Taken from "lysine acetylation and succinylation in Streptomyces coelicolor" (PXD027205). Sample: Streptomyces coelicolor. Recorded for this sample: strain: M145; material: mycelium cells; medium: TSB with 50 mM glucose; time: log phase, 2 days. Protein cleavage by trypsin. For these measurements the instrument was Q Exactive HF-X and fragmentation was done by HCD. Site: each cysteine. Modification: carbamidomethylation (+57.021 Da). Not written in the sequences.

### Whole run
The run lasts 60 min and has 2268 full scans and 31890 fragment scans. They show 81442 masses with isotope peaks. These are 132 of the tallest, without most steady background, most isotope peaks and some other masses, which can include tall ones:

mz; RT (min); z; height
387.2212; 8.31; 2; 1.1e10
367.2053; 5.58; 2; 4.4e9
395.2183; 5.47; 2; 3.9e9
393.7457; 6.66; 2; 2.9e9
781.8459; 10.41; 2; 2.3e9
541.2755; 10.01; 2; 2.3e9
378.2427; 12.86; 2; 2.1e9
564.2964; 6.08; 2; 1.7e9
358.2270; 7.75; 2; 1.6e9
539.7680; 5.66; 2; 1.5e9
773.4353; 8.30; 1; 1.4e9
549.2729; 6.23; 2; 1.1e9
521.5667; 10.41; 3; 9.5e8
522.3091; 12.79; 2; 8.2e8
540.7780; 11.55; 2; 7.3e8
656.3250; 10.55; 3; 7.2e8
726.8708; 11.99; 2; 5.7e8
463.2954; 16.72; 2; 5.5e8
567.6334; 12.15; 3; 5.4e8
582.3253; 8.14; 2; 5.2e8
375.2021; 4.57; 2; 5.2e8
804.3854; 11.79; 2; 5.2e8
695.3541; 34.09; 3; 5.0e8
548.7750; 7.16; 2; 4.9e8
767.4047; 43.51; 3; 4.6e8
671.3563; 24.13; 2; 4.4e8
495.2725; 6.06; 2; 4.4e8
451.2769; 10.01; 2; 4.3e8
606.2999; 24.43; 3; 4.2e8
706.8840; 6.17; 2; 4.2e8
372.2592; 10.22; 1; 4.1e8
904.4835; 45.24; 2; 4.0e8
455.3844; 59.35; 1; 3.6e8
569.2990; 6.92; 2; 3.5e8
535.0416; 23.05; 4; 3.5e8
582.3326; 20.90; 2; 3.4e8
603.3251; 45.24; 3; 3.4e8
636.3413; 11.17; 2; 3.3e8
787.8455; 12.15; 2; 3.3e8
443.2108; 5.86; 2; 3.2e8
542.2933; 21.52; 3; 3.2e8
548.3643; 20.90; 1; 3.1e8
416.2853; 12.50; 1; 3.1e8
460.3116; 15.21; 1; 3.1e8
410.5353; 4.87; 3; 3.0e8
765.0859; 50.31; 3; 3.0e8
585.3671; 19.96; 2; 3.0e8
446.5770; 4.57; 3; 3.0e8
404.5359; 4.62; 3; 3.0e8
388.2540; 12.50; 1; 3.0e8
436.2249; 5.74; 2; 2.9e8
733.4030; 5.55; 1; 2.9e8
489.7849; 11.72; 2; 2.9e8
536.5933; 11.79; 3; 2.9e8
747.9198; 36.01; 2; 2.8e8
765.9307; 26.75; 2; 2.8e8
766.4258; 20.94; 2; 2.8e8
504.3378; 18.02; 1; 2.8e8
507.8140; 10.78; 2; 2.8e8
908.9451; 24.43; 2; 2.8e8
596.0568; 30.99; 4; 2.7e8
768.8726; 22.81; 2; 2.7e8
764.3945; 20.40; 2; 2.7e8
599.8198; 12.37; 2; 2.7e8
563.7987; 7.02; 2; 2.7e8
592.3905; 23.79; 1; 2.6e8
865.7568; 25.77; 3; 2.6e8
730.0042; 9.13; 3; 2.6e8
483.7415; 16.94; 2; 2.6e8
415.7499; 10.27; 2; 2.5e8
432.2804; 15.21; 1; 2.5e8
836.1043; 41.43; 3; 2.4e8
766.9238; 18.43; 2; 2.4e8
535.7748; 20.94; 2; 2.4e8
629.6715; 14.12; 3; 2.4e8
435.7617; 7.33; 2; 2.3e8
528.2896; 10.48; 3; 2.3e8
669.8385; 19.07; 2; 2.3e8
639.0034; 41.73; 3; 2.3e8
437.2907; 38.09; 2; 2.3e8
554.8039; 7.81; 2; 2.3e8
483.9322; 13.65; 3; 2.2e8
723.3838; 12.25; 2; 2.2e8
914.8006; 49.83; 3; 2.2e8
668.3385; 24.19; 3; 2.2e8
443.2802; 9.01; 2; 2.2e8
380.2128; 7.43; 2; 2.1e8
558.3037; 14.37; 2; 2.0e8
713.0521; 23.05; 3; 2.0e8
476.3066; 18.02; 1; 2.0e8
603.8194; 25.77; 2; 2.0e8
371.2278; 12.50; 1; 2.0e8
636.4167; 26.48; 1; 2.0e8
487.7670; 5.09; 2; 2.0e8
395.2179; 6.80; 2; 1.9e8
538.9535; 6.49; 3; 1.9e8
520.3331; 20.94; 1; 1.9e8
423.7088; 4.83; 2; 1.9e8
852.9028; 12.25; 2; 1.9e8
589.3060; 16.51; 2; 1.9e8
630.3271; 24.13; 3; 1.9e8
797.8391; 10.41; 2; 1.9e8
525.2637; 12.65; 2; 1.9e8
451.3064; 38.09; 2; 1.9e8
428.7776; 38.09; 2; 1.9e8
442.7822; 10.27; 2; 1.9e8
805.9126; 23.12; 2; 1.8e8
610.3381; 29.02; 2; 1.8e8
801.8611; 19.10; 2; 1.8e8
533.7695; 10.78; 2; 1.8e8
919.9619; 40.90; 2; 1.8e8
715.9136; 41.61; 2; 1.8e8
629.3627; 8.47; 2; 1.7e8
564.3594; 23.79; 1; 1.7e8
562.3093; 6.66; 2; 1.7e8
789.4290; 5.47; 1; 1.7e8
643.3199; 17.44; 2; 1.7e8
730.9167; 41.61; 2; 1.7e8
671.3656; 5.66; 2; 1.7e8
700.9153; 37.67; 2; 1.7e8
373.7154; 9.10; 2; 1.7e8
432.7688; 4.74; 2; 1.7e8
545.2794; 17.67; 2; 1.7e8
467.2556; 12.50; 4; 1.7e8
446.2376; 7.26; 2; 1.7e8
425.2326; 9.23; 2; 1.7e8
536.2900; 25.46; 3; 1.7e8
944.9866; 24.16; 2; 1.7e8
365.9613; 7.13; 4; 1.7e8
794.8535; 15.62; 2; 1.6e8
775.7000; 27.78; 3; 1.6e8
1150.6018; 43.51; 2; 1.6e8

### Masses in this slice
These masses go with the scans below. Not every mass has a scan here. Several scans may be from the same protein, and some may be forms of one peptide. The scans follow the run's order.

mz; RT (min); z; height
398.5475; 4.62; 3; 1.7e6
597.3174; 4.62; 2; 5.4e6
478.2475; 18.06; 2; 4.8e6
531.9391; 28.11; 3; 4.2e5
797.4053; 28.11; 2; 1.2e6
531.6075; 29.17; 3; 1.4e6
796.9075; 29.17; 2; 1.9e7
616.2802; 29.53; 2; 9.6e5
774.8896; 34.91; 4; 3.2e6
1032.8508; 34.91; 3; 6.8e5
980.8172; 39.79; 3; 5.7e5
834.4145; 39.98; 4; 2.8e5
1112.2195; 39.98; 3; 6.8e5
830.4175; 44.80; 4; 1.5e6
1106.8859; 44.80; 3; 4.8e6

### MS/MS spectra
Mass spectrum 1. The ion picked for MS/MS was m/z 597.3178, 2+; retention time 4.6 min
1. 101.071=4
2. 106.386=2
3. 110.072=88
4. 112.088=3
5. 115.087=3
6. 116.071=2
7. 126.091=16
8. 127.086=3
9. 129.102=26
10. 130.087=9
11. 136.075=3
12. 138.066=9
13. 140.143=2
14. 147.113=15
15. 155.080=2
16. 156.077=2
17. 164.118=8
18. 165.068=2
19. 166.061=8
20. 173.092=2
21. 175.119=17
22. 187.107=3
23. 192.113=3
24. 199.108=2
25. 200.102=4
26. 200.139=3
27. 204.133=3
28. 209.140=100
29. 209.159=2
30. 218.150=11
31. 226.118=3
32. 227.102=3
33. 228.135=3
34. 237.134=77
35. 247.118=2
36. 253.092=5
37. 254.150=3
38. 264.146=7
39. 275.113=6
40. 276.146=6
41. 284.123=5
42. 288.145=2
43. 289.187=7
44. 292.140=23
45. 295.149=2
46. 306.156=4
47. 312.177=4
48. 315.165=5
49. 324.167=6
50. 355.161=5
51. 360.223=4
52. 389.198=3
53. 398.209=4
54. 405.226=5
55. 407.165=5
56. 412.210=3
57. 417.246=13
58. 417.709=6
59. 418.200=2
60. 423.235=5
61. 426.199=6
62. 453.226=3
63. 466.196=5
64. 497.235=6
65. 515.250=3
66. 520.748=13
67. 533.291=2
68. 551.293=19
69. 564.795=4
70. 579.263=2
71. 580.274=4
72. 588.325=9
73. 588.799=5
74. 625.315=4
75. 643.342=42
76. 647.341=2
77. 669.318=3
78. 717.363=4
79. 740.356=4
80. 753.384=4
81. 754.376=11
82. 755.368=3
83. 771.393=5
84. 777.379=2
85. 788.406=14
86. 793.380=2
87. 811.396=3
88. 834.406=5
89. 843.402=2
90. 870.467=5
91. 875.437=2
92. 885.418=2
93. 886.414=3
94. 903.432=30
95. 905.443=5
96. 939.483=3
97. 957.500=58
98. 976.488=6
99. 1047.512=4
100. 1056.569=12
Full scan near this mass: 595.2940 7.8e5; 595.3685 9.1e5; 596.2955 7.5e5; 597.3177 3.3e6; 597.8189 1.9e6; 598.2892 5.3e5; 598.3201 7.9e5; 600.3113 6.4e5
Best match: HVSVQPEGAAAK
Estimated probability: 0.99
Also possible: none close
Source protein: Conserved hypothetical membrane protein (SCO3967, Q93J39)
Marked peaks: 101.071 [imm. Q], 110.072 [imm. H], 129.102 [y1-H2O], 130.087 [y1-NH3], 147.113 [y1], 187.107 [internal VS], 199.108 [internal PE-CO], 200.102 [internal GAA], 200.139 [y2-H2O], 209.140 [a2], 218.150 [y2], 226.118 [internal QP], 227.102 [internal PE], 228.135 [internal VQ], 237.134 [b2], 284.123 [internal PEG], 289.187 [y3], 306.156 [b3-H2O], 315.165 [internal SVQ], 324.167 [b3], 355.161 [internal QPE], 360.223 [y4], 389.198 [b7++], 405.226 [b4-H2O], 417.246 [y5], 417.709 [b8++], 423.235 [b4], 426.199 [internal PEGAA], 453.226 [b9++], 497.235 [internal PEGAAA], 551.293 [b5], 588.799 [p-NH3++], 643.342 [y7], 753.384 [y8-H2O], 754.376 [y8-NH3], 771.393 [y8], 777.379 [b7], 834.406 [b8], 870.467 [y9], 905.443 [b9], 939.483 [y10-H2O], 957.500 [y10], 976.488 [b10], 1047.512 [b11], 1056.569 [y11]

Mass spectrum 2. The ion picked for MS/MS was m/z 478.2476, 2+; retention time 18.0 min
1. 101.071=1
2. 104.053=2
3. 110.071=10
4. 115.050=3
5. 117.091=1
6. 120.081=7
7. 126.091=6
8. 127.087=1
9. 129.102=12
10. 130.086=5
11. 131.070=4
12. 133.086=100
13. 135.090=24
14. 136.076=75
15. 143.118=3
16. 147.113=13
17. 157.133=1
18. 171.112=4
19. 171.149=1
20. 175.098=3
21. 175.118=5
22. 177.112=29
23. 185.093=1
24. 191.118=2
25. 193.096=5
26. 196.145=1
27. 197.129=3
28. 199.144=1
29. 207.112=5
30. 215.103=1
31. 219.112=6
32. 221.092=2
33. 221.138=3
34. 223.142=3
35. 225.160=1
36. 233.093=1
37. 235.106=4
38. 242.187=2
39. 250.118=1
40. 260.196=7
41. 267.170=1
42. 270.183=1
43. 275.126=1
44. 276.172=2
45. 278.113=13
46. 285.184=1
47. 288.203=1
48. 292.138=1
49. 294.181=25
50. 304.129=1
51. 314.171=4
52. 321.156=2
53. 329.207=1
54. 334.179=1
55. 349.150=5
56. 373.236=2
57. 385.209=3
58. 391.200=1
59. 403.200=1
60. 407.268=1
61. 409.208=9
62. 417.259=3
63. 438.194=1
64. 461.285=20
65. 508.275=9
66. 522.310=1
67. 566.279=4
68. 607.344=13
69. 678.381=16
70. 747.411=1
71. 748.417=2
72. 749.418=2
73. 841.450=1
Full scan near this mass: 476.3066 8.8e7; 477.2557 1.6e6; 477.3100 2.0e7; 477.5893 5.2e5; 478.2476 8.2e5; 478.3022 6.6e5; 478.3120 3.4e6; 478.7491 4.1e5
Best match: GGYAVVDFK
Estimated probability: 0.99
Also possible: none close
Source protein: Conserved hypothetical membrane protein (SCO3967, Q93J39)
Marked peaks: 115.050 [b2], 120.081 [imm. F], 129.102 [y1-H2O], 130.086 [y1-NH3], 136.076 [imm. Y], 147.113 [y1], 250.118 [a3], 270.183 [internal AVV], 276.172 [y2-H2O], 278.113 [b3], 294.181 [y2], 314.171 [internal VVD], 321.156 [a4], 349.150 [b4], 385.209 [internal AVVD], 391.200 [y3-H2O], 409.208 [y3], 508.275 [y4], 607.344 [y5], 678.381 [y6], 841.450 [y7]

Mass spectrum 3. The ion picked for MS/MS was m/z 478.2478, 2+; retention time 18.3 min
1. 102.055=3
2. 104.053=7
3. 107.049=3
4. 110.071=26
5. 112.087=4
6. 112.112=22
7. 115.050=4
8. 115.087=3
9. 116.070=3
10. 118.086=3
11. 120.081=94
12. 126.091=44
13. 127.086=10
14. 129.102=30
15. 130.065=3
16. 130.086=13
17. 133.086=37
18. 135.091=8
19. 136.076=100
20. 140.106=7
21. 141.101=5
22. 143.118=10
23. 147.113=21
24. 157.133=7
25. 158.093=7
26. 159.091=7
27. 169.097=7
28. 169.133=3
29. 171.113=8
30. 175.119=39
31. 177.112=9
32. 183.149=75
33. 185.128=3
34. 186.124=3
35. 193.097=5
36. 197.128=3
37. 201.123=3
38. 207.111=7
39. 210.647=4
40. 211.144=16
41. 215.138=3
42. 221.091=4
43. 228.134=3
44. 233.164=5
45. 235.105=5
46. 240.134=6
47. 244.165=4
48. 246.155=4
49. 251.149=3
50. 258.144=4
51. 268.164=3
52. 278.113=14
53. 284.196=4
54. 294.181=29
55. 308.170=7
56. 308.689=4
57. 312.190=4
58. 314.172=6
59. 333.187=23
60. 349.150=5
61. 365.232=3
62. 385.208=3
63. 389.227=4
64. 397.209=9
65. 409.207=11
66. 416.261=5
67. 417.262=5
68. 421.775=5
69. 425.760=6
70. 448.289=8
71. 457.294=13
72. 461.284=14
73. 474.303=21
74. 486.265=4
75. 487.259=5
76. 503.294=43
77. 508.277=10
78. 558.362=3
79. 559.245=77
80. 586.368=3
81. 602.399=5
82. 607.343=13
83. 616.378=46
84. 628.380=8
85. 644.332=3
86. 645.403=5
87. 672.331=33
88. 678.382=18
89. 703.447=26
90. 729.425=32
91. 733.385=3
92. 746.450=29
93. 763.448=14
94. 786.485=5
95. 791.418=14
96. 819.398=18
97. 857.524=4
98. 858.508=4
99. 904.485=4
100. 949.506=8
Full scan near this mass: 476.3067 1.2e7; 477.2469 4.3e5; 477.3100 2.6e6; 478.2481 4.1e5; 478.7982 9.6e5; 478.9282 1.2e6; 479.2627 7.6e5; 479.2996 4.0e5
The same precursor as scan 2 and at about the same time. The peaks in common include that scan's b3, b4, y1, y2, y3, y4, y5 and y6.
Best match: GGYAVVDFK
Estimated probability: 0.99
Also possible: none close
Source protein: Conserved hypothetical membrane protein (SCO3967, Q93J39)
Marked peaks: 115.050 [b2], 120.081 [imm. F], 129.102 [y1-H2O], 130.086 [y1-NH3], 136.076 [imm. Y], 147.113 [y1], 278.113 [b3], 294.181 [y2], 314.172 [internal VVD], 349.150 [b4], 385.208 [internal AVVD], 409.207 [y3], 508.277 [y4], 607.343 [y5], 678.382 [y6]

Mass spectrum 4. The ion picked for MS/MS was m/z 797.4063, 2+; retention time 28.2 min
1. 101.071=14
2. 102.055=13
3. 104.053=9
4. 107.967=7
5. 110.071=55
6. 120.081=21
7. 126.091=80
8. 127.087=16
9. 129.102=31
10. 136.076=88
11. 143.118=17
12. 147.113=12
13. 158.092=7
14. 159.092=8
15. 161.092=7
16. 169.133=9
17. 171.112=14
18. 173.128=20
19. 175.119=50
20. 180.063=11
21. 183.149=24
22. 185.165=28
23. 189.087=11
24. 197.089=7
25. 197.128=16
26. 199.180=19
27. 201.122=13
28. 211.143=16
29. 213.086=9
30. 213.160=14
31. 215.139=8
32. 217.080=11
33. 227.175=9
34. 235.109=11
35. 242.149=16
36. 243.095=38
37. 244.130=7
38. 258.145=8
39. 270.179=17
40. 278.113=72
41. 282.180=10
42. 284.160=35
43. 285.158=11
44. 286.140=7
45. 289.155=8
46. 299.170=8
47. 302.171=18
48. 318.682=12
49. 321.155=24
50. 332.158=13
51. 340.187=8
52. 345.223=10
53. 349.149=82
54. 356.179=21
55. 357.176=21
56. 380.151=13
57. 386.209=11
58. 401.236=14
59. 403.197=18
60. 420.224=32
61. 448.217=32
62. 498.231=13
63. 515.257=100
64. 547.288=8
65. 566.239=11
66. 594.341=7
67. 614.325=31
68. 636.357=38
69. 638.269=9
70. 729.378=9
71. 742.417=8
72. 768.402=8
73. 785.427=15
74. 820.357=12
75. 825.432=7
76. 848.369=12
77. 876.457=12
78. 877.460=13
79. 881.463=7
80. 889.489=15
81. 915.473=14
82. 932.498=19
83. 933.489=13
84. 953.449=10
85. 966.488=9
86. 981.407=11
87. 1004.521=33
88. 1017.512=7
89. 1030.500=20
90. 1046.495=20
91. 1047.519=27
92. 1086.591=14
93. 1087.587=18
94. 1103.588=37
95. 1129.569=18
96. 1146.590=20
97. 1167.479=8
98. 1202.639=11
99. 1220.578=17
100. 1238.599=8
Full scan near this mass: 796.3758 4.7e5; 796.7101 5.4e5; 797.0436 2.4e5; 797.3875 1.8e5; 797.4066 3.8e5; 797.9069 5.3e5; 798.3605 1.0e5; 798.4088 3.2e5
Compared with scan 3, the neutral mass is about 638.32 Da heavier. Shared peaks include scan 3's b3 and b4. Moved by the same mass: scan 3's y1 to 785.427 (y6 here), y2 to 932.498 (y7 here), y3 to 1047.519 (y8 here), y4 to 1146.590 (y9 here).
Best match: GGYAVVDFK[Carbamyl]VPNER
Estimated probability: 0.90
Also possible: none close
Source protein: Conserved hypothetical membrane protein (SCO3967, Q93J39)
Marked peaks: 102.055 [imm. E], 120.081 [imm. F], 136.076 [imm. Y], 158.092 [y1-NH3], 175.119 [y1], 270.179 [internal AVV], 278.113 [b3], 321.155 [a4], 349.149 [b4], 420.224 [a5], 448.217 [b5], 498.231 [y4-NH3], 515.257 [y4], 547.288 [b6], 614.325 [y5], 768.402 [y6-NH3], 785.427 [y6], 915.473 [y7-NH3], 932.498 [y7], 1030.500 [y8-NH3], 1047.519 [y8], 1129.569 [y9-NH3], 1146.590 [y9]

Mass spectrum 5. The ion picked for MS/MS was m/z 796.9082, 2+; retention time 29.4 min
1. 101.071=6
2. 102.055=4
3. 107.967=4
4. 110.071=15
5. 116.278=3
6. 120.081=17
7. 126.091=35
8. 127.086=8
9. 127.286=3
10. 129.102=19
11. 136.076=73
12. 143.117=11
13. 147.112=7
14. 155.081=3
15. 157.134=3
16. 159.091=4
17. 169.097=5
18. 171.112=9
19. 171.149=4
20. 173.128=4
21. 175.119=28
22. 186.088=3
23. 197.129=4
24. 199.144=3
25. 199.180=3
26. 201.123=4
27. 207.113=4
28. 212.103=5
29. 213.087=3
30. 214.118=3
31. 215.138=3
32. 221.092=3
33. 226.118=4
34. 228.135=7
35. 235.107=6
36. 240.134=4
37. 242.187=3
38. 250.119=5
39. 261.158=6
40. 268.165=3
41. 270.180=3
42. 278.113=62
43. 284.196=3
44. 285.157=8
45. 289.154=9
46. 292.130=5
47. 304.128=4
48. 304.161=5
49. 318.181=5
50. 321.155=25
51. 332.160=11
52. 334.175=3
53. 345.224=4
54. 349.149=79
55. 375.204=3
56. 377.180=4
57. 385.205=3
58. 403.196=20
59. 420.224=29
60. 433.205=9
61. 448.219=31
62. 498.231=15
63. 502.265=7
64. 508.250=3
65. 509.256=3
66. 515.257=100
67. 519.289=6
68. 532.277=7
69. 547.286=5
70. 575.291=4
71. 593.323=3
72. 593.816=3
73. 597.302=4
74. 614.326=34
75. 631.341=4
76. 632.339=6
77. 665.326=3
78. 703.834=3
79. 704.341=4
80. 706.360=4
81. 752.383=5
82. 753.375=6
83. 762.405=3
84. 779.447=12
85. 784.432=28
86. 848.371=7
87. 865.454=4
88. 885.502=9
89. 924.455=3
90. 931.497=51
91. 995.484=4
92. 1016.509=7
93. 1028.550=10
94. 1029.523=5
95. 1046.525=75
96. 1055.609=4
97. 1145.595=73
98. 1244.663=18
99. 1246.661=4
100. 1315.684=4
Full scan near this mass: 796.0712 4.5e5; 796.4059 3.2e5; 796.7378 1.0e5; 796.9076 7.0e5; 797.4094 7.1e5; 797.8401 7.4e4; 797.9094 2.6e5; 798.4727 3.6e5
Relative to scan 4, the neutral mass is about 1.00 Da lighter. Recurring here: that scan's b3, b4, b5, b6, y1, y4 and y5. Moved by the same mass: that scan's y6 to 784.432, y7 to 931.497, y8 to 1046.525, y9 to 1145.595.
Best match: GGYAVVDFK[Acetyl]VPNER
Estimated probability: 0.99
Also possible: none close
Source protein: Conserved hypothetical membrane protein (SCO3967, Q93J39)
Marked peaks: 102.055 [imm. E], 120.081 [imm. F], 126.091 [imm. K(ac)-NH3], 136.076 [imm. Y], 143.117 [imm. K(ac)], 171.112 [internal AV], 171.149 [internal VV-CO], 175.119 [y1], 197.129 [internal VP], 199.144 [internal VV], 207.113 [internal YA-CO], 212.103 [internal PN], 221.092 [internal GY], 235.107 [internal YA], 242.187 [internal K[Acetyl]V-CO], 250.119 [a3], 270.180 [internal K[Acetyl]V], 278.113 [b3], 292.130 [internal GYA], 304.161 [y2], 318.181 [internal FK[Acetyl]], 321.155 [a4], 334.175 [internal YAV], 349.149 [b4], 385.205 [internal AVVD], 420.224 [a5], 433.205 [internal DFK[Acetyl]], 448.219 [b5], 498.231 [y4-NH3], 515.257 [y4], 519.289 [a6], 532.277 [internal VDFK[Acetyl]], 547.286 [b6], 597.302 [y5-NH3], 614.326 [y5], 784.432 [y6], 931.497 [y7], 1046.525 [y8], 1145.595 [y9], 1244.663 [y10]

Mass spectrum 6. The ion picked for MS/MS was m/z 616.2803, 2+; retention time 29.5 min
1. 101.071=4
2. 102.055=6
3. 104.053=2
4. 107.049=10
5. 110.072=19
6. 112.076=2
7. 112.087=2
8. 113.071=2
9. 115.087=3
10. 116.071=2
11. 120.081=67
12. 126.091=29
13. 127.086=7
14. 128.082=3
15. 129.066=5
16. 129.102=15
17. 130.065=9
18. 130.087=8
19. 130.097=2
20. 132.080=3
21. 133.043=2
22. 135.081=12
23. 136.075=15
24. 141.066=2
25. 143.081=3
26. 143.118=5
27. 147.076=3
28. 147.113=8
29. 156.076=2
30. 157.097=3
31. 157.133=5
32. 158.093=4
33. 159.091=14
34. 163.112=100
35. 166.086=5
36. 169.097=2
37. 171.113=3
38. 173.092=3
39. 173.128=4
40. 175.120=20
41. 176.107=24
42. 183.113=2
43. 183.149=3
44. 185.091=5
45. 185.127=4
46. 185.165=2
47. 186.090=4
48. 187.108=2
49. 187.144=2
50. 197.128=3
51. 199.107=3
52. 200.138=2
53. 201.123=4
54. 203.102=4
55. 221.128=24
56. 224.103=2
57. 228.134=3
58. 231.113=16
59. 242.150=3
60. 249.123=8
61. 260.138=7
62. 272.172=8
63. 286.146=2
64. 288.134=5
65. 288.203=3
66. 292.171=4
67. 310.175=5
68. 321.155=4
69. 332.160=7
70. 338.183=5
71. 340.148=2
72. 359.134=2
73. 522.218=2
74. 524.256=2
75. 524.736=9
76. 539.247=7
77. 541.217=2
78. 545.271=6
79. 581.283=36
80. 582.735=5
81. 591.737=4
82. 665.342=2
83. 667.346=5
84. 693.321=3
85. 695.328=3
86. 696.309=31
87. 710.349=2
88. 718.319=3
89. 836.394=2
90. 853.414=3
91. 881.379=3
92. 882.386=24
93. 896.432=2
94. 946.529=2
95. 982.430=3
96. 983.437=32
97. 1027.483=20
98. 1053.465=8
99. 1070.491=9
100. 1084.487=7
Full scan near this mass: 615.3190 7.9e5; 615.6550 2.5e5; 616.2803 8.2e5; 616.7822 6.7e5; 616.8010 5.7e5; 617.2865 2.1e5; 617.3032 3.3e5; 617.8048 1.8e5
Best match: FTTWDGWYR
Estimated probability: 0.99
Also possible: none close
Source protein: ferredoxin--NADP(+) reductase (SCO0681, Q9RK35)
Marked peaks: 112.087 [imm. R-NH3], 120.081 [imm. F], 136.075 [imm. Y], 158.093 [y1-NH3], 159.091 [imm. W], 175.120 [y1], 221.128 [a2], 231.113 [b2-H2O], 249.123 [b2], 321.155 [y2-NH3], 332.160 [b3-H2O], 338.183 [y2], 340.148 [y5-NH3++], 359.134 [internal WDG], 524.256 [y3], 581.283 [y4], 696.309 [y5], 882.386 [y6], 983.437 [y7], 1084.487 [y8]

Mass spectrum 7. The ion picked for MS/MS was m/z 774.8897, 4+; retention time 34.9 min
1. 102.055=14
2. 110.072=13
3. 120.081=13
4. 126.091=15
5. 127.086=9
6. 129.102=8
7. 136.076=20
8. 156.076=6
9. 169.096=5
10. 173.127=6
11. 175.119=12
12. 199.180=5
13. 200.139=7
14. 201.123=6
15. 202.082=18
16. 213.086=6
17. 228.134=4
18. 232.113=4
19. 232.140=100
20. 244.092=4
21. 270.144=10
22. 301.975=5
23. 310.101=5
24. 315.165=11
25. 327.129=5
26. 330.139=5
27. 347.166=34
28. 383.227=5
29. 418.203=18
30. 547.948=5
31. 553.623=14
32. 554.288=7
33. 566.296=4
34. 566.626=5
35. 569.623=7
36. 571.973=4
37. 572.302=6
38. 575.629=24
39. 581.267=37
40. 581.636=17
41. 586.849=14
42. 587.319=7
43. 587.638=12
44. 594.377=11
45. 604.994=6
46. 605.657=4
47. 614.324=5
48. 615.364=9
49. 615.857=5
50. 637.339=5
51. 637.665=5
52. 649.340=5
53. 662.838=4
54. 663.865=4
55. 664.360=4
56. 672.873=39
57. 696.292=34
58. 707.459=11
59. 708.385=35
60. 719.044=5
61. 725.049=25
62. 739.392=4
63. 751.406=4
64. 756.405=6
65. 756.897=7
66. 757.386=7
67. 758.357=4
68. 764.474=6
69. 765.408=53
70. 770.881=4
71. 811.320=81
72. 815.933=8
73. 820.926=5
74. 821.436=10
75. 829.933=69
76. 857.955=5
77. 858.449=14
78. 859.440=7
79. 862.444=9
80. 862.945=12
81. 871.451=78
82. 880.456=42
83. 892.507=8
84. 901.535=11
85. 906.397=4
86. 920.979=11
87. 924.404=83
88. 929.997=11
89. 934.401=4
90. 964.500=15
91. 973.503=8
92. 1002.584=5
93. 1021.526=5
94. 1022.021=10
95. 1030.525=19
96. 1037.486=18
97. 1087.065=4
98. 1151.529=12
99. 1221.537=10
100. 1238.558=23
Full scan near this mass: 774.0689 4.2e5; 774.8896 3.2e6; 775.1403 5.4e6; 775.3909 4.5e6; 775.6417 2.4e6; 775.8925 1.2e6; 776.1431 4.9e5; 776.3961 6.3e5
Best match: RGPIGLIGHTK[Acetyl]GDANETVSNLLDDYAN[Deamidated]GR
Estimated probability: 0.90
Also possible: none close
Source protein: ferredoxin--NADP(+) reductase (SCO0681, Q9RK35)
Marked peaks: 102.055 [imm. E], 110.072 [imm. H], 126.091 [imm. K(ac)-NH3], 136.076 [imm. Y], 173.127 [internal TV-CO], 175.119 [y1], 200.139 [internal K[Acetyl]G-CO], 201.123 [internal TV], 202.082 [internal SN], 228.134 [internal K[Acetyl]G], 232.140 [y2], 244.092 [internal NE], 315.165 [internal SNL], 330.139 [y3-NH3], 347.166 [y3], 418.203 [y4], 553.623 [b16+++], 581.267 [y5], 586.849 [b11++], 594.377 [b6], 615.364 [b12++], 649.340 [b19+++], 663.865 [b13-H2O++], 664.360 [b13-NH3++], 672.873 [b13++], 696.292 [y6], 707.459 [b7], 708.385 [b14++], 725.049 [b21+++], 756.405 [b15-H2O++], 756.897 [b15-NH3++], 764.474 [b8], 765.408 [b15++], 811.320 [y7], 820.926 [b16-H2O++], 829.933 [b16++], 871.451 [b17-H2O++], 880.456 [b17++], 901.535 [b9], 906.397 [y8-H2O], 920.979 [b18-H2O++], 924.404 [y8], 929.997 [b18++], 964.500 [b19-H2O++], 973.503 [b19++], 1002.584 [b10], 1021.526 [b20-H2O++], 1022.021 [b20-NH3++], 1030.525 [b20++], 1037.486 [y9], 1087.065 [b21++], 1151.529 [y10], 1221.537 [y11-NH3], 1238.558 [y11]

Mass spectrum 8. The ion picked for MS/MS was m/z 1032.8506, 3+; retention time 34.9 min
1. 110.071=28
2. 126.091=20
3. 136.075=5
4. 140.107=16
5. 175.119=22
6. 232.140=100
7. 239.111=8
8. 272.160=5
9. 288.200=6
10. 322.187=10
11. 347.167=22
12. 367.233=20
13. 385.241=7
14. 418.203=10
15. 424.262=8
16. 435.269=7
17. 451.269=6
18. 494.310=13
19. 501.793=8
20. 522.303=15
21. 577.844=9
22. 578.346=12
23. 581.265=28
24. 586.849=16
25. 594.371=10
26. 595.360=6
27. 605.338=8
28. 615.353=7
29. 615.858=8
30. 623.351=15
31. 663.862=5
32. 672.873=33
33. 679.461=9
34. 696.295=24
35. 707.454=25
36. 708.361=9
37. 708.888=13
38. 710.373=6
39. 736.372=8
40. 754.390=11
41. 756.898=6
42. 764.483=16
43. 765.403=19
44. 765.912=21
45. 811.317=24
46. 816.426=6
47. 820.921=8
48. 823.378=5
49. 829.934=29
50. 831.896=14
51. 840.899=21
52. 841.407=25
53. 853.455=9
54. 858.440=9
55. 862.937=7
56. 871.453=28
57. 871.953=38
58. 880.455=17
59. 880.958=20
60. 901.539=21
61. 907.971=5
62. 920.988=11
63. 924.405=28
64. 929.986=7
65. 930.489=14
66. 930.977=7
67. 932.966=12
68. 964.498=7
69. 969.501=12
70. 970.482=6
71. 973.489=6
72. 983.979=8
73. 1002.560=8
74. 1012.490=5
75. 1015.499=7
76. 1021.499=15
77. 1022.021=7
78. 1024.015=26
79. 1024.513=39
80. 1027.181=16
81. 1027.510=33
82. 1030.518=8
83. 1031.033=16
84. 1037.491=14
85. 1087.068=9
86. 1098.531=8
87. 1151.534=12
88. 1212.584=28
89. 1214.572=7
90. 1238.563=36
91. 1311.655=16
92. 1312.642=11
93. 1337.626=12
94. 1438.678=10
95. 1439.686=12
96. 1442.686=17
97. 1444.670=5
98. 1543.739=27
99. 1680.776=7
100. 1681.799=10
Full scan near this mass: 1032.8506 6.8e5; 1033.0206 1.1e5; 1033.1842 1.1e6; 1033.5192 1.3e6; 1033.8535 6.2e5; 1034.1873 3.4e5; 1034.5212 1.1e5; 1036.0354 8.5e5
Same neutral mass as scan 7, in a different charge state and at about the same time. Recurring here: that scan's y4, y5, y6, y7, y8, y9, y10 and y11.
Best match: RGPIGLIGHTK[Acetyl]GDANETVSNLLDDYAN[Deamidated]GR
Estimated probability: 0.90
Also possible: none close
Source protein: ferredoxin--NADP(+) reductase (SCO0681, Q9RK35)
Marked peaks: 110.071 [imm. H], 126.091 [imm. K(ac)-NH3], 136.075 [imm. Y], 175.119 [y1], 232.140 [y2], 239.111 [internal HT], 272.160 [internal TK[Acetyl]], 347.167 [y3], 418.203 [y4], 424.262 [b4], 451.269 [b9++], 501.793 [b10++], 577.844 [b11-H2O++], 578.346 [b11-H2O++ iso1], 581.265 [y5], 586.849 [b11++], 594.371 [b6], 615.353 [b12++], 615.858 [b12++ iso1], 663.862 [b13-H2O++], 672.873 [b13++], 679.461 [a7], 696.295 [y6], 707.454 [b7], 756.898 [b15-NH3++], 764.483 [b8], 765.403 [b15++], 811.317 [y7], 820.921 [b16-H2O++], 829.934 [b16++], 871.453 [b17-H2O++], 871.953 [b17-NH3++], 880.455 [b17++], 880.958 [b17++ iso1], 901.539 [b9], 920.988 [b18-H2O++], 924.405 [y8], 929.986 [b18++], 930.489 [b18++ iso1], 964.498 [b19-H2O++], 973.489 [b19++], 1022.021 [b20-NH3++], 1027.181 [p-NH3+++], 1027.510 [p-NH3+++ iso1], 1030.518 [b20++], 1037.491 [y9], 1087.068 [b21++], 1151.534 [y10], 1238.563 [y11], 1337.626 [y12], 1438.678 [y13], 1439.686 [y13 iso1]

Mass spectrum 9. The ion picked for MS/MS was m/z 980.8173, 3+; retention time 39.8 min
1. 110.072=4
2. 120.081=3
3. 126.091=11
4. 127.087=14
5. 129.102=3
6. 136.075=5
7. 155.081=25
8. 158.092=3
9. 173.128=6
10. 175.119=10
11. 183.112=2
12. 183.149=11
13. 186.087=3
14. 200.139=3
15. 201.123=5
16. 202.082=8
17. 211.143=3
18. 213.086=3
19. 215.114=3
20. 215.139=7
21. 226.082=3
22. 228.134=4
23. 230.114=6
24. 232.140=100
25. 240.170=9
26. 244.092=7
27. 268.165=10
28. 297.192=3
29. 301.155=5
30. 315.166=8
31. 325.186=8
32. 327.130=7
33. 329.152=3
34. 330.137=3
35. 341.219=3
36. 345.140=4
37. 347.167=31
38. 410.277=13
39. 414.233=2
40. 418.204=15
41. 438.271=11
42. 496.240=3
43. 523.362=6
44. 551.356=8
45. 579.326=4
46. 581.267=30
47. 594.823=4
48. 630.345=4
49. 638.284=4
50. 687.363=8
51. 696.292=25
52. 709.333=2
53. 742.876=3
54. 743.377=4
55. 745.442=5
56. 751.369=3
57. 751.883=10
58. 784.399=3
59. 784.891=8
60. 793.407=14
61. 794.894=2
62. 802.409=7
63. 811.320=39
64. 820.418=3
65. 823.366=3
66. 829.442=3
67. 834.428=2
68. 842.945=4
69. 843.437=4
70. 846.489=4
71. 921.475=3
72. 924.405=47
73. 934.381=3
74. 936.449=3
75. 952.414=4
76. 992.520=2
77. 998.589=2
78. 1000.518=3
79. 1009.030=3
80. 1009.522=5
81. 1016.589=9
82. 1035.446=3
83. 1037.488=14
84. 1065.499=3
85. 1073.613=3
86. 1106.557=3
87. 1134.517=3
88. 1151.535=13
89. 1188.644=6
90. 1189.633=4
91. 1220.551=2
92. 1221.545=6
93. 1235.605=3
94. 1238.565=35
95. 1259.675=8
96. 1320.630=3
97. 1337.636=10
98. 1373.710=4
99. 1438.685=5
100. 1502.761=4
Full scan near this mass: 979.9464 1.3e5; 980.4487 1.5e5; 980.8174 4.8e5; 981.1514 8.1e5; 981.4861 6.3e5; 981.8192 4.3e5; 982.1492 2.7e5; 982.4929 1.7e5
Against scan 7, this peptide measures about 156.10 Da lighter. The peaks in common include that scan's y4, y5, y6, y7, y8, y9, y10 and y11. Shifted by that mass, divided by the ion's charge: scan 7's b6 to 438.271 (b5 here), b7 to 551.356 (b6 here), b9 to 745.442 (b8 here), b10 to 846.489 (b9 here), b13++ to 594.823 (b12++ here).
Best match: GPIGLIGHTK[Acetyl]GDANETVSNLLDDYAN[Deamidated]GR
Estimated probability: 0.90
Also possible: none close
Source protein: ferredoxin--NADP(+) reductase (SCO0681, Q9RK35)
Marked peaks: 110.072 [imm. H], 126.091 [imm. K(ac)-NH3], 127.087 [a2], 136.075 [imm. Y], 155.081 [b2], 158.092 [y1-NH3], 173.128 [internal TV-CO], 175.119 [y1], 183.112 [internal TV-H2O], 183.149 [internal PI-CO], 186.087 [internal AN], 200.139 [internal K[Acetyl]G-CO], 201.123 [internal TV], 202.082 [internal SN], 211.143 [internal PI], 215.114 [y2-NH3], 226.082 [internal NE-H2O], 228.134 [internal K[Acetyl]G], 232.140 [y2], 240.170 [a3], 244.092 [internal NE], 268.165 [b3], 297.192 [a4], 315.166 [internal SNL], 325.186 [b4], 327.130 [internal NET-H2O], 330.137 [y3-NH3], 341.219 [internal NLL], 345.140 [internal NET], 347.167 [y3], 410.277 [a5], 414.233 [internal VSNL], 418.204 [y4], 438.271 [b5], 523.362 [a6], 551.356 [b6], 581.267 [y5], 594.823 [b12++], 630.345 [b13++], 687.363 [b14++], 696.292 [y6], 742.876 [b15-H2O++], 743.377 [b15-NH3++], 745.442 [b8], 751.883 [b15++], 793.407 [b16-H2O++], 802.409 [b16++], 811.320 [y7], 842.945 [b17-H2O++], 843.437 [b17-NH3++], 846.489 [b9], 924.405 [y8], 998.589 [b10-H2O], 1000.518 [b20-NH3++], 1009.030 [b20++], 1016.589 [b10], 1037.488 [y9], 1073.613 [b11], 1134.517 [y10-NH3], 1151.535 [y10], 1188.644 [b12], 1220.551 [y11-H2O], 1221.545 [y11-NH3], 1238.565 [y11], 1259.675 [b13], 1337.636 [y12], 1373.710 [b14], 1438.685 [y13], 1502.761 [b15]

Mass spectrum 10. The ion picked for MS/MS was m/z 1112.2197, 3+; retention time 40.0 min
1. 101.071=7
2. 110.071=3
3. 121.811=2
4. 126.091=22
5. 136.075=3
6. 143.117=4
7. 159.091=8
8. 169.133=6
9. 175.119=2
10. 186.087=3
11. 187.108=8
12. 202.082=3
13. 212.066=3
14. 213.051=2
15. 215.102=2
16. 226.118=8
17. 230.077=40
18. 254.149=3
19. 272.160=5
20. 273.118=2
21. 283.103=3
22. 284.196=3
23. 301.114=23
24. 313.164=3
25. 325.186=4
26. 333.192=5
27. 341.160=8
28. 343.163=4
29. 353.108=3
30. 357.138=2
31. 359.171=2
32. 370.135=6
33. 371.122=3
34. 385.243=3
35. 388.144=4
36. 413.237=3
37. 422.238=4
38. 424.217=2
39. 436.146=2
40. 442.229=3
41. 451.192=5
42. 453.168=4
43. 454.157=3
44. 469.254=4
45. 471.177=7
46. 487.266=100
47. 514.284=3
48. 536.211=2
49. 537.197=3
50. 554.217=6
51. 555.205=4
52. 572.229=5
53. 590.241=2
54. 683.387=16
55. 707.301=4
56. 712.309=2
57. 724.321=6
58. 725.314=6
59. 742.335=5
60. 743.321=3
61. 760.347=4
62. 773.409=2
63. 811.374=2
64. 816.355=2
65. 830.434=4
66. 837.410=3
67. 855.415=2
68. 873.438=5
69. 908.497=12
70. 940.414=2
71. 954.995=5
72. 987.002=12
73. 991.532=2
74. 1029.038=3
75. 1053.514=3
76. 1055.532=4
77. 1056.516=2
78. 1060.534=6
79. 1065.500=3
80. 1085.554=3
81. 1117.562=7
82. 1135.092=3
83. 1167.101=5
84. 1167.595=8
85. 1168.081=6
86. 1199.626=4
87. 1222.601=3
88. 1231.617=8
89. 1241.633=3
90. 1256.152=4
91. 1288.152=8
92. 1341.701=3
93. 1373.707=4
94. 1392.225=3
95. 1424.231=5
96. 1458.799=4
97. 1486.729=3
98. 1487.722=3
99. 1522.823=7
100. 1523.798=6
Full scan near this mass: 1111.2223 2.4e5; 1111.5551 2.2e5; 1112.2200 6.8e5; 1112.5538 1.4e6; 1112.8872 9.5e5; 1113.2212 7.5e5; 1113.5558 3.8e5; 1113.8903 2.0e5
Best match: DNASTTK[Acetyl]LEVNFPTDHPLASVM[Oxidation]PQPVPGWK
Estimated probability: 0.99
Also possible: none close
Source protein: Conserved hypothetical membrane protein (SCO3967, Q93J39)
Marked peaks: 101.071 [imm. Q], 110.071 [imm. H], 126.091 [imm. K(ac)-NH3], 143.117 [imm. K(ac)], 159.091 [imm. W], 186.087 [internal NA], 187.108 [internal SV], 202.082 [a2], 212.066 [b2-H2O], 213.051 [b2-NH3], 226.118 [internal PQ], 230.077 [b2], 254.149 [internal VPG], 272.160 [internal TK[Acetyl]], 273.118 [a3], 283.103 [b3-H2O], 284.196 [internal K[Acetyl]L], 301.114 [b3], 325.186 [internal QPV], 333.192 [y2], 341.160 [internal PGW], 343.163 [internal EVN], 359.171 [internal NFP], 370.135 [b4-H2O], 371.122 [b4-NH3], 385.243 [internal TK[Acetyl]L], 388.144 [b4], 413.237 [internal K[Acetyl]LE], 422.238 [internal PQPV], 451.192 [internal PTDH], 469.254 [y4-H2O], 487.266 [y4], 514.284 [internal TK[Acetyl]LE], 572.229 [b6-H2O], 590.241 [b6], 683.387 [y6], 742.335 [b7-H2O], 743.321 [b7-NH3], 760.347 [b7], 830.434 [y15++], 855.415 [b8-H2O], 873.438 [b8], 908.497 [y8], 954.995 [y18-CH4SO++], 987.002 [y18++], 991.532 [y9-CH4SO], 1055.532 [y9], 1060.534 [y19++], 1085.554 [y20-CH4SO++], 1117.562 [y20++], 1222.601 [y22-H2O++], 1231.617 [y22++], 1241.633 [y11], 1256.152 [y23-CH4SO++], 1288.152 [y23++], 1458.799 [y14-CH4SO]

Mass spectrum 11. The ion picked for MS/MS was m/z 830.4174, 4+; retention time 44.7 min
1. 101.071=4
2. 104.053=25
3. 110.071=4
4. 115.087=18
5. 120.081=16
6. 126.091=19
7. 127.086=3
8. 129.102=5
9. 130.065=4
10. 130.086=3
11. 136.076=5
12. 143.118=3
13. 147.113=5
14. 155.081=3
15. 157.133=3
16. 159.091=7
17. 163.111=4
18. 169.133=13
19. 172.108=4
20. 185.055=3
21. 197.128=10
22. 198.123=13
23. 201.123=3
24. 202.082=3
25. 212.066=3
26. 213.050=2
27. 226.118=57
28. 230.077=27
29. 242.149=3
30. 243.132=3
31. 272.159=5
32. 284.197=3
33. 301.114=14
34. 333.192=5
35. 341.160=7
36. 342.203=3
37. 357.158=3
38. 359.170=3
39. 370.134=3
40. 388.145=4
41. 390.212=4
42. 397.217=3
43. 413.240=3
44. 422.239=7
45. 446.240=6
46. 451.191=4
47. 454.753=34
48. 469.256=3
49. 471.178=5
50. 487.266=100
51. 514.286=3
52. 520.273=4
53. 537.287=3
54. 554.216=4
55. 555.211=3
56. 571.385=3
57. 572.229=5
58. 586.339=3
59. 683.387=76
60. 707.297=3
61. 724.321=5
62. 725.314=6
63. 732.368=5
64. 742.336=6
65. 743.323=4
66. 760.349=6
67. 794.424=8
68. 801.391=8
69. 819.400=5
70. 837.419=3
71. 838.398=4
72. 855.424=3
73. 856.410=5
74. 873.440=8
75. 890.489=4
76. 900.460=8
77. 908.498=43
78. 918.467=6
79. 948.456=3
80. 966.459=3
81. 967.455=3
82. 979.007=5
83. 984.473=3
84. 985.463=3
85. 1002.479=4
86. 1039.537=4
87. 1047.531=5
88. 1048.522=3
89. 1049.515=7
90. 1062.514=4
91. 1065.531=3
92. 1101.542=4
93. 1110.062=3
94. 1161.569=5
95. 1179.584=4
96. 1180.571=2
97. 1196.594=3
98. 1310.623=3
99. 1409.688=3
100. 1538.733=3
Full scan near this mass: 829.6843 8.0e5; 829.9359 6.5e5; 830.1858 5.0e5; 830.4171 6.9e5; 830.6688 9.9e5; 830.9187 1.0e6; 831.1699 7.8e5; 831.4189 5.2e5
Against scan 10, the neutral mass is about 16.00 Da lighter. Recurring here: scan 10's b3, b4, b7, b8, y2, y4, y6 and y8. Shifted by that mass, divided by the ion's charge: scan 10's y9 to 1039.537, y18++ to 979.007.
Best match: DNASTTK[Acetyl]LEVNFPTDHPLASVMPQPVPGWK
Estimated probability: 0.99
Also possible: none close
Source protein: Conserved hypothetical membrane protein (SCO3967, Q93J39)
Marked peaks: 101.071 [imm. Q], 104.053 [imm. M], 110.071 [imm. H], 120.081 [imm. F], 126.091 [imm. K(ac)-NH3], 127.086 [internal PG-CO], 129.102 [y1-H2O], 130.086 [y1-NH3], 143.118 [imm. K(ac)], 147.113 [y1], 155.081 [internal PG], 159.091 [imm. W], 169.133 [internal PV-CO], 197.128 [internal PV], 198.123 [internal PQ-CO], 202.082 [a2], 212.066 [b2-H2O], 213.050 [b2-NH3], 226.118 [internal PQ], 230.077 [b2], 243.132 [internal LE], 272.159 [internal TK[Acetyl]], 284.197 [internal K[Acetyl]L], 301.114 [b3], 333.192 [y2], 341.160 [internal PGW], 342.203 [y6++], 357.158 [internal MPQ], 359.170 [internal NFP], 370.134 [b4-H2O], 388.145 [b4], 390.212 [y3], 413.240 [internal K[Acetyl]LE], 422.239 [internal PQPV], 446.240 [y8-NH3++], 451.191 [internal PTDH], 454.753 [y8++], 469.256 [y4-H2O], 471.178 [b5-H2O], 487.266 [y4], 514.286 [internal TK[Acetyl]LE], 520.273 [y9++], 572.229 [b6-H2O], 586.339 [y5], 683.387 [y6], 742.336 [b7-H2O], 743.323 [b7-NH3], 760.349 [b7], 794.424 [y7-NH3], 838.398 [b15++], 855.424 [b8-H2O], 856.410 [b8-NH3], 873.440 [b8], 908.498 [y8], 979.007 [y18++], 984.473 [b9-H2O], 1002.479 [b9], 1039.537 [y9], 1101.542 [b10]

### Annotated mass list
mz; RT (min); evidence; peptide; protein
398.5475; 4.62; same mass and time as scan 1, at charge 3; HVSVQPEGAAAK; Conserved hypothetical membrane protein (Q93J39)
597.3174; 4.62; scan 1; HVSVQPEGAAAK; Conserved hypothetical membrane protein (Q93J39)
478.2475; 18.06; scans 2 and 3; GGYAVVDFK; Conserved hypothetical membrane protein (Q93J39)
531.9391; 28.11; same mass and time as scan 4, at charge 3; GGYAVVDFK[Carbamyl]VPNER; Conserved hypothetical membrane protein (Q93J39)
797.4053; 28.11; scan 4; GGYAVVDFK[Carbamyl]VPNER; Conserved hypothetical membrane protein (Q93J39)
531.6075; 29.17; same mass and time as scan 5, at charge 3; GGYAVVDFK[Acetyl]VPNER; Conserved hypothetical membrane protein (Q93J39)
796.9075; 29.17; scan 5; GGYAVVDFK[Acetyl]VPNER; Conserved hypothetical membrane protein (Q93J39)
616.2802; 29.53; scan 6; FTTWDGWYR; ferredoxin--NADP(+) reductase (Q9RK35)
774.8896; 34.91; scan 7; RGPIGLIGHTK[Acetyl]GDANETVSNLLDDYAN[Deamidated]GR; ferredoxin--NADP(+) reductase (Q9RK35)
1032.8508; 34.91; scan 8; RGPIGLIGHTK[Acetyl]GDANETVSNLLDDYAN[Deamidated]GR; ferredoxin--NADP(+) reductase (Q9RK35)
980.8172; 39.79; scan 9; GPIGLIGHTK[Acetyl]GDANETVSNLLDDYAN[Deamidated]GR; ferredoxin--NADP(+) reductase (Q9RK35)
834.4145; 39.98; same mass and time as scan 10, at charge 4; DNASTTK[Acetyl]LEVNFPTDHPLASVM[Oxidation]PQPVPGWK; Conserved hypothetical membrane protein (Q93J39)
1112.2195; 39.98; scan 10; DNASTTK[Acetyl]LEVNFPTDHPLASVM[Oxidation]PQPVPGWK; Conserved hypothetical membrane protein (Q93J39)
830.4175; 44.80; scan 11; DNASTTK[Acetyl]LEVNFPTDHPLASVMPQPVPGWK; Conserved hypothetical membrane protein (Q93J39)
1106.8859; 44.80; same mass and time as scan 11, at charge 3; DNASTTK[Acetyl]LEVNFPTDHPLASVMPQPVPGWK; Conserved hypothetical membrane protein (Q93J39)

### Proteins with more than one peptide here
- Scans 1, 2, 3, 4, 5, 10 and 11: 4 peptides of Conserved hypothetical membrane protein (SCO3967, Q93J39). These scans cover residues 27-82 of its 253 residues.
- Scans 6, 7, 8 and 9: 3 peptides of ferredoxin--NADP(+) reductase (SCO0681, Q9RK35). These scans cover residues 364-392 and 415-423 of its 454 residues.